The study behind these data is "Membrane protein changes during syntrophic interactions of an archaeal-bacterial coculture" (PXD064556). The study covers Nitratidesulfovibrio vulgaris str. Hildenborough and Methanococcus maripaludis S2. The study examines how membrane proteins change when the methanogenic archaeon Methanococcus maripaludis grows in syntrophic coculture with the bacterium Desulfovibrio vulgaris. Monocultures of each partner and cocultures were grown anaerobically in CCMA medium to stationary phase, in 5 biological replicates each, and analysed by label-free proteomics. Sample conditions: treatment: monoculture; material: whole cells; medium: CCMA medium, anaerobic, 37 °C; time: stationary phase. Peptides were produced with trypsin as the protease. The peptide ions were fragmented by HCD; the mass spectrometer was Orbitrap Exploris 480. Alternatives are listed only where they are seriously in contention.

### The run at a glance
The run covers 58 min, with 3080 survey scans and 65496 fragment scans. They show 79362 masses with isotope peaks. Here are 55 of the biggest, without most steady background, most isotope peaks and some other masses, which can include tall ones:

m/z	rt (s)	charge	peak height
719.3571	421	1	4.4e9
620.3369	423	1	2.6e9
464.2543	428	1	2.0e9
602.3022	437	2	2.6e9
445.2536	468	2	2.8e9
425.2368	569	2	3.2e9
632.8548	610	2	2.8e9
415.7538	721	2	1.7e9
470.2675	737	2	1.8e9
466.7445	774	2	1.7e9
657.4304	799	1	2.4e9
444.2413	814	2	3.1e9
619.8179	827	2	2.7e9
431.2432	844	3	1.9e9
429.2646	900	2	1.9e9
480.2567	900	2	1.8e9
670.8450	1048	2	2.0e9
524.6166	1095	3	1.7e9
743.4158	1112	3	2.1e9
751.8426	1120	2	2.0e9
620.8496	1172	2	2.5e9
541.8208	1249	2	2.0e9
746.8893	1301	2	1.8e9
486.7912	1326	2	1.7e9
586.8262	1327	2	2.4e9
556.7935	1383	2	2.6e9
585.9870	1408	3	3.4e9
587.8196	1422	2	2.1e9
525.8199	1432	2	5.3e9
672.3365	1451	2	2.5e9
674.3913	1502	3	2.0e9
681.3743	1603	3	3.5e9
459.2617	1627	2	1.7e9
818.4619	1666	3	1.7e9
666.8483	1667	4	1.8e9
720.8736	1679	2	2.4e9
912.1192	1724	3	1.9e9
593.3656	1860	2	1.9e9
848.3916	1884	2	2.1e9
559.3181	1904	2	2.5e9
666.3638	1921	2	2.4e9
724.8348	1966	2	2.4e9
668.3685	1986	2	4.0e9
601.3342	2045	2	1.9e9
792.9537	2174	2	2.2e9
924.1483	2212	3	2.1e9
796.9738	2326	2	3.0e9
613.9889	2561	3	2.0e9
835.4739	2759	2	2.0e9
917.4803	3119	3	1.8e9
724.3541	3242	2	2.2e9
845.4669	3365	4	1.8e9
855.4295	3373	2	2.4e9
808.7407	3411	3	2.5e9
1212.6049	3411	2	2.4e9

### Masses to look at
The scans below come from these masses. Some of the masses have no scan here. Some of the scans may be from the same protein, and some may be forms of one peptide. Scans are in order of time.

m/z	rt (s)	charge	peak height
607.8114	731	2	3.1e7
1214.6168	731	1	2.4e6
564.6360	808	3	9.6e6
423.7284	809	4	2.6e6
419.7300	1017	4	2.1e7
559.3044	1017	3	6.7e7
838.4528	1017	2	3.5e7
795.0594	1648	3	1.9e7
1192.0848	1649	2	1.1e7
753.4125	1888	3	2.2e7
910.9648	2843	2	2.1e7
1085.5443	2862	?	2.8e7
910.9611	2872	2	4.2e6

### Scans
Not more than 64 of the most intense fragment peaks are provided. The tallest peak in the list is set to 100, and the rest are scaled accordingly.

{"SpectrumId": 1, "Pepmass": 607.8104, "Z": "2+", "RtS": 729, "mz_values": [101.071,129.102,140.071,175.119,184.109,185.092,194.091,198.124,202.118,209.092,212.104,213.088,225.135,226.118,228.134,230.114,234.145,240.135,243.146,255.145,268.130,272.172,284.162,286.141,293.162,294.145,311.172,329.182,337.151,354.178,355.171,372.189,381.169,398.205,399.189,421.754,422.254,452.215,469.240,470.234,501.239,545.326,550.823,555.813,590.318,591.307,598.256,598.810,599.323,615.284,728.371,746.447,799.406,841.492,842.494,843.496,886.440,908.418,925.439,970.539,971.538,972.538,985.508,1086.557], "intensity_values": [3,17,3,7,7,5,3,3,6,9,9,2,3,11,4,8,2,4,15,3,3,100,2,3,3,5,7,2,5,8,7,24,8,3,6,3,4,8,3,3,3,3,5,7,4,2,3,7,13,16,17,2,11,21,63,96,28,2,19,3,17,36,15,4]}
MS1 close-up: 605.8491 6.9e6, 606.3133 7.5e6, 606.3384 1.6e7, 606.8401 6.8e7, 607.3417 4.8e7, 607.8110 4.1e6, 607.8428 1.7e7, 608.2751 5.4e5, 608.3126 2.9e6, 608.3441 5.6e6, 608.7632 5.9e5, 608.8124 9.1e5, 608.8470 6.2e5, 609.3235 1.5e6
Rank 1: QTVSALNNDPR (almost certain)
What each peak is:
101.071 → a1+
175.119 → y1+
202.118 → a2+
212.104 → b2-H2O+
213.088 → b2-NH3+
230.114 → b2+
255.145 → y2-NH3+
272.172 → y2+
311.172 → b3-H2O+
329.182 → b3+
398.205 → b4-H2O+
399.189 → b4-NH3+
469.240 → b5-H2O+
501.239 → y4+
598.256 → y5-NH3+
598.810 → prec-H2O++
615.284 → y5+
728.371 → y6+
799.406 → y7+
886.440 → y8+
925.439 → b9-H2O+
985.508 → y9+
1086.557 → y10+

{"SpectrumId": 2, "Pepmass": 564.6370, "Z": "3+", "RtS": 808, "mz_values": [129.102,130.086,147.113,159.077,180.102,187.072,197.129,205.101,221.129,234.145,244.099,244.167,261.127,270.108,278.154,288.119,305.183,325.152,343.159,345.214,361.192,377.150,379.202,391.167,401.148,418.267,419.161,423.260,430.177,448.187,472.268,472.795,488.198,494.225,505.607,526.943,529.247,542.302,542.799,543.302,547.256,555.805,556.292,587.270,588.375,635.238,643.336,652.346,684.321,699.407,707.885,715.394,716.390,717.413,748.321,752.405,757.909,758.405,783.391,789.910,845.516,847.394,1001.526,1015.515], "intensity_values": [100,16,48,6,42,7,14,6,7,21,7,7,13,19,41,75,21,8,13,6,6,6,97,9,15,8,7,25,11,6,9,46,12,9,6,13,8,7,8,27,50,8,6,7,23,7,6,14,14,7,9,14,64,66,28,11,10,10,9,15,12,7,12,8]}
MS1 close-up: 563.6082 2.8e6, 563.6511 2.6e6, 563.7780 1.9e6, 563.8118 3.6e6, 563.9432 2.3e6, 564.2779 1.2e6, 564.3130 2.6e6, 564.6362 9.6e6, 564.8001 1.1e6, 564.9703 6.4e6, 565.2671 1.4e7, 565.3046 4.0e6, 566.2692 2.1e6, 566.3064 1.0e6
Rank 1: LM[Oxidation]KEDDVKEGLIASK (almost certain)
What each peak is:
129.102 → y1-H2O+
130.086 → y1-NH3+
147.113 → y1+
197.129 → b2-CH4SO+
234.145 → y2+
261.127 → b2+
305.183 → y3+
418.267 → y4+
423.260 → y8++
472.795 → y9++
488.198 → internal KEDD
526.943 → y14+++
543.302 → prec-CH4SO+++
588.375 → y6+
643.336 → y12-H2O++
652.346 → y12++
684.321 → b6-CH4SO+
699.407 → y7-H2O+
707.885 → y13-NH3++
716.390 → y13++
717.413 → y7+
748.321 → b6+
757.909 → y14-CH4SO++
758.405 → y14-CH4SO++ isotope
783.391 → b7-CH4SO+
789.910 → y14++
845.516 → y8+
847.394 → b7+

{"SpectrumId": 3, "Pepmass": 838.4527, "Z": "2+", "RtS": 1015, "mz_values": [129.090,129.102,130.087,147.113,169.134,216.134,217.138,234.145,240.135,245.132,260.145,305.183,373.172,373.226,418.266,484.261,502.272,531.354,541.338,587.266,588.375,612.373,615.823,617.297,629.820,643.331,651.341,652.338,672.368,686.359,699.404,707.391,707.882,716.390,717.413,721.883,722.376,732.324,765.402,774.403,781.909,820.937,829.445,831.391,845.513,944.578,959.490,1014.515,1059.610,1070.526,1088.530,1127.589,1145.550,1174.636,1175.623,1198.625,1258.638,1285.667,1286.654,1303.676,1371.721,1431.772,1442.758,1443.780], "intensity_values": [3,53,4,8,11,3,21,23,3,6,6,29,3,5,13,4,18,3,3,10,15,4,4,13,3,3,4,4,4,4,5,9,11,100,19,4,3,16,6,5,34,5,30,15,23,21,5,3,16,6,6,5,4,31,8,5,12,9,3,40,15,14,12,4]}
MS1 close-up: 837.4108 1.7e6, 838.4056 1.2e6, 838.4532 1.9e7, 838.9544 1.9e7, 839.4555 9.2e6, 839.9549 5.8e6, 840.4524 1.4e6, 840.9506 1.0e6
Relative to scan 2, the neutral mass is about 16.00 Da lighter. Shared peaks include that scan's y2+, y3+, y4+, y6+, y7+, y8+, y12++ and y13++. Moved by the same mass, divided by the ion's charge: that scan's b2+ to 245.132, b6+ to 732.324, b7+ to 831.391, y14++ to 781.909.
Rank 1: LMKEDDVKEGLIASK (almost certain)
What each peak is:
129.102 → y1-H2O+
130.087 → y1-NH3+
147.113 → y1+
216.134 → y2-H2O+
217.138 → a2+
234.145 → y2+
245.132 → b2+
260.145 → internal MK
305.183 → y3+
373.172 → internal KED
373.226 → b3+
418.266 → y4+
484.261 → b4-H2O+
502.272 → b4+
531.354 → y5+
588.375 → y6+
617.297 → b5+
629.820 → b11++
643.331 → y12-H2O++
652.338 → y12++
686.359 → b12++
699.404 → y7-H2O+
707.391 → y13-H2O++
707.882 → y13-NH3++
716.390 → y13++
717.413 → y7+
721.883 → b13++
732.324 → b6+
765.402 → b14++
781.909 → y14++
829.445 → prec-H2O++
831.391 → b7+
845.513 → y8+
944.578 → y9+
959.490 → b8+
1059.610 → y10+
1070.526 → b9-H2O+
1088.530 → b9+
1145.550 → b10+
1174.636 → y11+
1258.638 → b11+
1285.667 → y12-H2O+
1286.654 → y12-NH3+
1303.676 → y12+
1371.721 → b12+
1431.772 → y13+
1442.758 → b13+

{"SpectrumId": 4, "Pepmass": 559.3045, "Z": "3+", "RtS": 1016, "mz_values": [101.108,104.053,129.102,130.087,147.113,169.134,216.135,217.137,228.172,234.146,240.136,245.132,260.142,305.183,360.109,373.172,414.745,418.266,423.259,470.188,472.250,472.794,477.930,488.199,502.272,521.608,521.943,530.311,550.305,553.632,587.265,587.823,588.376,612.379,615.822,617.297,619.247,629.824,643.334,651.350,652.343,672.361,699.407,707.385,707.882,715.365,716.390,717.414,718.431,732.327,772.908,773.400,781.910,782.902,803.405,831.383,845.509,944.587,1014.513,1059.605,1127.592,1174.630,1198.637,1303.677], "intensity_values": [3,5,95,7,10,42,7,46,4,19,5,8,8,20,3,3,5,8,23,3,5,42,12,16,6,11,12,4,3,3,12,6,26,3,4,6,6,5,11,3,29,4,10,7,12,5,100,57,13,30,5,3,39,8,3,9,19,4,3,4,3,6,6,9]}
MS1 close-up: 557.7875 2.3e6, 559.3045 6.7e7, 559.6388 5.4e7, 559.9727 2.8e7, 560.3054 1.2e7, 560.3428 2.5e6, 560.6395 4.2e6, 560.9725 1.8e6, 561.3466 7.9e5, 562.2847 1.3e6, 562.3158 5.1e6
Same neutral mass as scan 3, in a different charge state and at about the same time. The peaks in common include scan 3's y8+, y9+, y10+, y11+, y12+, y12++, y13++ and y14++.
Rank 1: LMKEDDVKEGLIASK (almost certain)
What each peak is:
101.108 → immonium K
104.053 → immonium M
129.102 → y1-H2O+
130.087 → y1-NH3+
147.113 → y1+
216.135 → y2-H2O+
217.137 → a2+
228.172 → internal VK
234.146 → y2+
245.132 → b2+
260.142 → internal MK
305.183 → y3+
373.172 → internal KED
414.745 → y8-NH3++
418.266 → y4+
423.259 → y8++
472.794 → y9++
477.930 → y13+++
488.199 → internal KEDD
502.272 → b4+
521.608 → y14+++
521.943 → y14+++ isotope
530.311 → y10++
553.632 → prec-NH3+++
587.823 → y11++
588.376 → y6+
617.297 → b5+
629.824 → b11++
643.334 → y12-H2O++
652.343 → y12++
699.407 → y7-H2O+
707.385 → y13-H2O++
707.882 → y13-NH3++
716.390 → y13++
717.414 → y7+
732.327 → b6+
772.908 → y14-H2O++
773.400 → y14-NH3++
781.910 → y14++
831.383 → b7+
845.509 → y8+
944.587 → y9+
1059.605 → y10+
1174.630 → y11+
1303.677 → y12+

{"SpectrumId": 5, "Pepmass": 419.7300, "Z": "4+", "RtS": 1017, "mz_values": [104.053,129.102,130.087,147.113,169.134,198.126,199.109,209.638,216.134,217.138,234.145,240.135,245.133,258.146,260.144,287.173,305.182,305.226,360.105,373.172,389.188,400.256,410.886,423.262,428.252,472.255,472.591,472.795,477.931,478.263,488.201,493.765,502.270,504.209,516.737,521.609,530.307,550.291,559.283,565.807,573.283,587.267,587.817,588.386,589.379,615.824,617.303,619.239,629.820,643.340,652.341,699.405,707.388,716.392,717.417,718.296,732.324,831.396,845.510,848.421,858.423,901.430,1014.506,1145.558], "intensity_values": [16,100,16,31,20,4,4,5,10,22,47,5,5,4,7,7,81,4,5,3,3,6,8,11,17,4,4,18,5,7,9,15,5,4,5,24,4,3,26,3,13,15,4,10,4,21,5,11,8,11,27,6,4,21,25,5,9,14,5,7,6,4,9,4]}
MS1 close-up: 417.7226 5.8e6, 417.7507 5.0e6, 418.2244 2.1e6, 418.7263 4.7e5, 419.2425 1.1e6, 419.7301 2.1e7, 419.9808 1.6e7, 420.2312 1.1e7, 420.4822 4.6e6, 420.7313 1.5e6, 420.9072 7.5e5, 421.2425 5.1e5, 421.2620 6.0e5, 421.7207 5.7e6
Same neutral mass as scan 3, in a different charge state and at about the same time. The peaks in common include scan 3's b11++, y1+, y2+, y3+, y7+, y8+, y12++ and y13++.
Rank 1: LMKEDDVKEGLIASK (almost certain)
What each peak is:
104.053 → immonium M
129.102 → y1-H2O+
130.087 → y1-NH3+
147.113 → y1+
209.638 → y4++
216.134 → y2-H2O+
217.138 → a2+
234.145 → y2+
240.135 → internal KE-H2O
245.133 → b2+
258.146 → internal KE
260.144 → internal MK
287.173 → y3-H2O+
305.182 → y3+
360.105 → internal EDD
373.172 → internal KED
389.188 → internal MKE
400.256 → y4-H2O+
423.262 → y8++
428.252 → internal KEGL
472.795 → y9++
477.931 → y13+++
478.263 → y13+++ isotope
488.201 → internal KEDD
502.270 → b4+
521.609 → y14+++
530.307 → y10++
573.283 → b10++
587.817 → y11++
617.303 → b5+
629.820 → b11++
643.340 → y12-H2O++
652.341 → y12++
699.405 → y7-H2O+
707.388 → y13-H2O++
716.392 → y13++
717.417 → y7+
732.324 → b6+
831.396 → b7+
845.510 → y8+
1145.558 → b10+

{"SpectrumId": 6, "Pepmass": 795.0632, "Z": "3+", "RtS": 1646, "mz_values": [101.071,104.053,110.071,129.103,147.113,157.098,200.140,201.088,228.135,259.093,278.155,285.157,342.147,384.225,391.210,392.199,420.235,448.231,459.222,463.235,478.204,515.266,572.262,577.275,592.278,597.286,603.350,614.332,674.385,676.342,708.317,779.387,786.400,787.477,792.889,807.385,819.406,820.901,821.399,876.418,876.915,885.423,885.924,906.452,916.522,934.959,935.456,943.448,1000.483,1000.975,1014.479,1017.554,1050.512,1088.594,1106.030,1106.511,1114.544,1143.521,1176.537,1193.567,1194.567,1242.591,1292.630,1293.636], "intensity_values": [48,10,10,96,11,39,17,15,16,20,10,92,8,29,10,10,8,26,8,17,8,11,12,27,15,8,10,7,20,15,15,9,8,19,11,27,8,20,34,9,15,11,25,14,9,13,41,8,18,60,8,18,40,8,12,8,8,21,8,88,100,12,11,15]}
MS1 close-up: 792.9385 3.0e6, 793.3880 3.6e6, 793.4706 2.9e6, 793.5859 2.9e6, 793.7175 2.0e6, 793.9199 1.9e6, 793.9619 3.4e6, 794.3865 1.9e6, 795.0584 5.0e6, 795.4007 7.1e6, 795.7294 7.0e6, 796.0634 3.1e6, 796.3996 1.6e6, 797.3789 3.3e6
Rank 1: GVQVMVEGPGHVPYNNIEANMK (almost certain)
What each peak is:
101.071 → immonium Q
104.053 → immonium M
110.071 → immonium H
129.103 → a2+
147.113 → y1+
157.098 → b2+
200.140 → internal VQ-CO
201.088 → internal EA
228.135 → internal VQ
278.155 → y2+
285.157 → b3+
384.225 → b4+
391.210 → internal PGHV
392.199 → y3+
463.235 → y4+
515.266 → b5+
592.278 → y5+
597.286 → y10++
614.332 → b6+
819.406 → y7+
820.901 → y15++
821.399 → y15++ isotope
876.418 → y16-H2O++
876.915 → y16-NH3++
885.423 → y16++
934.959 → y17++
1000.483 → y18++
1176.537 → y10-NH3+
1193.567 → y10+
1194.567 → y10+ isotope
1292.630 → y11+
1293.636 → y11+ isotope

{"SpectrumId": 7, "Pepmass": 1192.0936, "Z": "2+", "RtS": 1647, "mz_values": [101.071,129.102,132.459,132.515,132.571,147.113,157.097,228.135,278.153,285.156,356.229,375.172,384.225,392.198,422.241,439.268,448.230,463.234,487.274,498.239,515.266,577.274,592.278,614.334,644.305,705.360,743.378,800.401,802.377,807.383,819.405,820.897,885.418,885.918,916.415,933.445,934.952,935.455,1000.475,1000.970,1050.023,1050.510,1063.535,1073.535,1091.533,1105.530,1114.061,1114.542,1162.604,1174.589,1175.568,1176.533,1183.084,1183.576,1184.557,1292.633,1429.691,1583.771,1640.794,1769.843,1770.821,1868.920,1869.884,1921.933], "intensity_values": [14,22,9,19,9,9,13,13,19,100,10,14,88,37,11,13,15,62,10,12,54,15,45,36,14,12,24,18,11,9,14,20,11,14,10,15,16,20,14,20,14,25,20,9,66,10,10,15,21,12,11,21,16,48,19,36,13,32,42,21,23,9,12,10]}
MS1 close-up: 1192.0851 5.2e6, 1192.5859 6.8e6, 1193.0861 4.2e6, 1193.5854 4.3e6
The same neutral mass as scan 6, in a different charge state and at about the same time. Shared peaks include that scan's y4+, y5+, y7+, y11+, y15++, y16++, y17++ and y18++.
Rank 1: GVQVMVEGPGHVPYNNIEANMK (highly likely)
What each peak is:
101.071 → immonium Q
129.102 → a2+
147.113 → y1+
157.097 → b2+
228.135 → internal VQ
278.153 → y2+
285.156 → b3+
356.229 → a4+
375.172 → y3-NH3+
384.225 → b4+
392.198 → y3+
463.234 → y4+
487.274 → a5+
498.239 → b5-NH3+
515.266 → b5+
592.278 → y5+
614.334 → b6+
705.360 → y6+
743.378 → b7+
800.401 → b8+
802.377 → y7-NH3+
819.405 → y7+
820.897 → y15++
885.418 → y16++
885.918 → y16++ isotope
916.415 → y8-NH3+
933.445 → y8+
934.952 → y17++
935.455 → y17++ isotope
1000.475 → y18++
1000.970 → y18++ isotope
1063.535 → a11+
1091.533 → b11+
1105.530 → y20-NH3++
1176.533 → y10-NH3+
1183.084 → prec-H2O++
1183.576 → prec-NH3++
1292.633 → y11+
1429.691 → y12+
1583.771 → y14+
1640.794 → y15+
1769.843 → y16+

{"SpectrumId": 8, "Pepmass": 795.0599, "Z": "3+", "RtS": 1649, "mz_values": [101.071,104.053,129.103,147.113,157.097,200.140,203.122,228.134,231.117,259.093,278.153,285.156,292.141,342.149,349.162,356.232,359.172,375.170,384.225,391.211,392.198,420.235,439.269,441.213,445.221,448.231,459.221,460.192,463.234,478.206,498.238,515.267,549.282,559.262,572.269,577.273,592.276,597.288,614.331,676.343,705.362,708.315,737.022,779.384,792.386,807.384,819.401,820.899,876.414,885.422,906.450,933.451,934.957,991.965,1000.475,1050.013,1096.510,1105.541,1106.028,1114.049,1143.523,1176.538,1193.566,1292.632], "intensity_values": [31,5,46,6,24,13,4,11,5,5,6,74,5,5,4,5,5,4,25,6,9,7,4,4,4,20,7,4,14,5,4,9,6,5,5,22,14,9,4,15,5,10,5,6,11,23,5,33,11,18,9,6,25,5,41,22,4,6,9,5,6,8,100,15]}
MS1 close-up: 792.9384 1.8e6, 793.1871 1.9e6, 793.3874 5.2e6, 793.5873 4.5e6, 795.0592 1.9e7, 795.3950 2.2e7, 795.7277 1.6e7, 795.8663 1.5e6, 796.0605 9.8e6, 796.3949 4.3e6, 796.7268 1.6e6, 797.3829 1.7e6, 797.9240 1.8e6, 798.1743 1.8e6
Same precursor as scan 6 and at about the same time. Shared peaks include that scan's y7+, y10+, y10++, y11+, y15++, y16++, y17++ and y18++.
Rank 1: GVQVMVEGPGHVPYNNIEANMK (almost certain)
What each peak is:
101.071 → immonium Q
104.053 → immonium M
129.103 → a2+
147.113 → y1+
157.097 → b2+
200.140 → internal VQ-CO
203.122 → internal VM-CO
228.134 → internal VQ
231.117 → internal VM
278.153 → y2+
285.156 → b3+
292.141 → internal PGH
349.162 → internal GPGH
356.232 → a4+
375.170 → y3-NH3+
384.225 → b4+
391.211 → internal PGHV
392.198 → y3+
445.221 → y4-H2O+
463.234 → y4+
498.238 → b5-NH3+
515.267 → b5+
592.276 → y5+
597.288 → y10++
614.331 → b6+
705.362 → y6+
792.386 → y14++
819.401 → y7+
820.899 → y15++
876.414 → y16-H2O++
885.422 → y16++
933.451 → y8+
934.957 → y17++
991.965 → y18-NH3++
1000.475 → y18++
1050.013 → y19++
1096.510 → y9+
1114.049 → y20++
1176.538 → y10-NH3+
1193.566 → y10+
1292.632 → y11+

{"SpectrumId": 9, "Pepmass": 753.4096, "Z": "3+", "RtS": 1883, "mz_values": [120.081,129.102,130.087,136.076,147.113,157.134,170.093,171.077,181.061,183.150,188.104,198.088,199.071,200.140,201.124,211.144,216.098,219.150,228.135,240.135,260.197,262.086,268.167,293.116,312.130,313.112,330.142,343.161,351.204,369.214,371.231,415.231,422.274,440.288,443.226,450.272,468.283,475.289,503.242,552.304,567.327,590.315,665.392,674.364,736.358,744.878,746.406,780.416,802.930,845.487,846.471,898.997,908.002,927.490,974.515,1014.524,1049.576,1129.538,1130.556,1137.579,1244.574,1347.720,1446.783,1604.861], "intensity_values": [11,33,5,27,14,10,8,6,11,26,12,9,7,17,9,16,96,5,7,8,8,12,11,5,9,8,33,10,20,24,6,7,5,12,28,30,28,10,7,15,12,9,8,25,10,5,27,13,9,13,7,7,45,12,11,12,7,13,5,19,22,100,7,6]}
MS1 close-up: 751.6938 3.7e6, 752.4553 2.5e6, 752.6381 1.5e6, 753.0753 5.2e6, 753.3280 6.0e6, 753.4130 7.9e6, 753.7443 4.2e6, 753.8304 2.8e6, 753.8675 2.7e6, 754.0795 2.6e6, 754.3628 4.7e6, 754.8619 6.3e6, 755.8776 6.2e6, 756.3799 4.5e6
Rank 1: NTNLPIGTVPIYEVGVDAKEK via the M+1 peak (highly likely)
What each peak is:
129.102 → y1-H2O+
130.087 → y1-NH3+
136.076 → immonium Y
147.113 → y1+
183.150 → internal LP-CO
188.104 → a2+
198.088 → b2-H2O+
199.071 → b2-NH3+
200.140 → internal AK
201.124 → internal TV
211.144 → internal LP
216.098 → b2+
228.135 → internal NL
268.167 → internal PIG
293.116 → internal YE
312.130 → b3-H2O+
313.112 → b3-NH3+
330.142 → b3+
343.161 → internal GVDA
369.214 → internal PIGT
371.231 → internal IGTV
415.231 → a4+
443.226 → b4+
468.283 → internal PIGTV
475.289 → y4+
590.315 → y5+
674.364 → y12++
746.406 → y7+
802.930 → y15++
898.997 → y17-H2O++
908.002 → y17++
974.515 → y9+
1137.579 → y10+
1347.720 → y12+
1446.783 → y13+
1604.861 → y15+
Probably mixed in: NM[Oxidation]DDSFDIYEIK, 2+, precursor 753.33. Ions: y2+ 260.197, b2+ 262.086, y4+ 552.304, y5+ 665.392, y6+ 780.416, y7+ 927.490, y9+ 1129.538, y10+ 1244.574

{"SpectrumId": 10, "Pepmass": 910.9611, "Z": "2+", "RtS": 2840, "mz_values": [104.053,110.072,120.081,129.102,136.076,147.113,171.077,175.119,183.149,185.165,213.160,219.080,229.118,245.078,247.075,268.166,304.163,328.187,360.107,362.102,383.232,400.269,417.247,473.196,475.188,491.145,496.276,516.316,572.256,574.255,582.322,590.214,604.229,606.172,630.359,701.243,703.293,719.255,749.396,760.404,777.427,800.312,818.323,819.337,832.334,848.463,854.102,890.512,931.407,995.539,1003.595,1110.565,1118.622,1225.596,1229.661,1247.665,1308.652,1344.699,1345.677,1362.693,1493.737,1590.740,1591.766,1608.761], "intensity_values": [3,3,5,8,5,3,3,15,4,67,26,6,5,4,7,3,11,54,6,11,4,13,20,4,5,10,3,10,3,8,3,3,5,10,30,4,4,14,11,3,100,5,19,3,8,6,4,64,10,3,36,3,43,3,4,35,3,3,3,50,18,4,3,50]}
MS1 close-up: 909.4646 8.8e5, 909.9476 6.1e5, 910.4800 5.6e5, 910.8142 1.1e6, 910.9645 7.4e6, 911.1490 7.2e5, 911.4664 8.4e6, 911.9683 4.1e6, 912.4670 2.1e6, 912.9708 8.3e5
Rank 1: VIDMDEDLIFNVIER (almost certain)
What each peak is:
104.053 → immonium M
120.081 → immonium F
175.119 → y1+
185.165 → a2+
213.160 → b2+
219.080 → internal DM-CO
229.118 → internal ID
245.078 → internal DE
247.075 → internal DM
304.163 → y2+
328.187 → b3+
360.107 → internal DED
362.102 → internal DMD
417.247 → y3+
475.188 → internal IDMD
491.145 → internal DMDE
516.316 → y4+
574.255 → b5+
630.359 → y5+
703.293 → b6+
760.404 → y6-NH3+
777.427 → y6+
800.312 → b7-H2O+
818.323 → b7+
890.512 → y7+
931.407 → b8+
1003.595 → y8+
1118.622 → y9+
1229.661 → y10-H2O+
1247.665 → y10+
1345.677 → y11-NH3+
1362.693 → y11+
1493.737 → y12+
1590.740 → y13-H2O+
1608.761 → y13+

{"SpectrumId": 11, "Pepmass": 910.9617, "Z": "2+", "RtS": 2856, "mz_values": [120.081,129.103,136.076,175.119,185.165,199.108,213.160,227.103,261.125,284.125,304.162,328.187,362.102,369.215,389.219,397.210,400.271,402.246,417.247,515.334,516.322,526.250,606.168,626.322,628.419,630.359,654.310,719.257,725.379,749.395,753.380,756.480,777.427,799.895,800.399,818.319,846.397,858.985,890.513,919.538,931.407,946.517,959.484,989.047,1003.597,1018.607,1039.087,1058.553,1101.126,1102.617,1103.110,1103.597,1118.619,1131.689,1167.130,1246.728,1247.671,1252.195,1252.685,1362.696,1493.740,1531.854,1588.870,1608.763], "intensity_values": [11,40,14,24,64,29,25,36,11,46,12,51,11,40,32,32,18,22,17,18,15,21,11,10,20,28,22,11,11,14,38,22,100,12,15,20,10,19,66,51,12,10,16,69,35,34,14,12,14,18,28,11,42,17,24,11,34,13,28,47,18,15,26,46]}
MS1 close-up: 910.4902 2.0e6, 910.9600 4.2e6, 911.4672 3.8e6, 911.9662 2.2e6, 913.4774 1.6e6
The same precursor as scan 10 and at about the same time. Recurring here: that scan's y6+, y7+, y8+, y9+, y10+, y11+, y12+ and y13+.
Rank 1: VIDMDEDLIFNVIER (almost certain)
What each peak is:
120.081 → immonium F
175.119 → y1+
185.165 → a2+
213.160 → b2+
304.162 → y2+
328.187 → b3+
362.102 → internal DMD
417.247 → y3+
516.322 → y4+
630.359 → y5+
777.427 → y6+
818.319 → b7+
890.513 → y7+
931.407 → b8+
1003.597 → y8+
1118.619 → y9+
1247.671 → y10+
1362.696 → y11+
1493.740 → y12+
1608.763 → y13+

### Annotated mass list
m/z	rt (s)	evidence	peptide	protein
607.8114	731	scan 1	QTVSALNNDPR	thiC
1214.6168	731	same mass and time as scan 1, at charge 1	QTVSALNNDPR	thiC
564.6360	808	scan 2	LM[Oxidation]KEDDVKEGLIASK	thiC
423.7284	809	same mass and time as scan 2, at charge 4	LM[Oxidation]KEDDVKEGLIASK	thiC
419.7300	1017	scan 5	LMKEDDVKEGLIASK	thiC
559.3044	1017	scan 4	LMKEDDVKEGLIASK	thiC
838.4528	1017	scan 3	LMKEDDVKEGLIASK	thiC
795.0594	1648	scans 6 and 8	GVQVMVEGPGHVPYNNIEANMK	thiC
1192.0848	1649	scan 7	GVQVMVEGPGHVPYNNIEANMK	thiC
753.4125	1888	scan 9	NTNLPIGTVPIYEVGVDAKEK via the M+1 peak	thiC
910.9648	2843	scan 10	VIDMDEDLIFNVIER	thiC
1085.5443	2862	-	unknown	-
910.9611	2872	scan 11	VIDMDEDLIFNVIER	thiC

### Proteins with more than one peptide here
- Scans 1, 2, 3, 4, 5, 6, 7, 8, 9, 10 and 11: 5 peptides of Phosphomethylpyrimidine synthase (thiC, P61428). These scans cover residues 112-132, 136-150, 168-178, 258-279 and 335-349 of its 426 residues.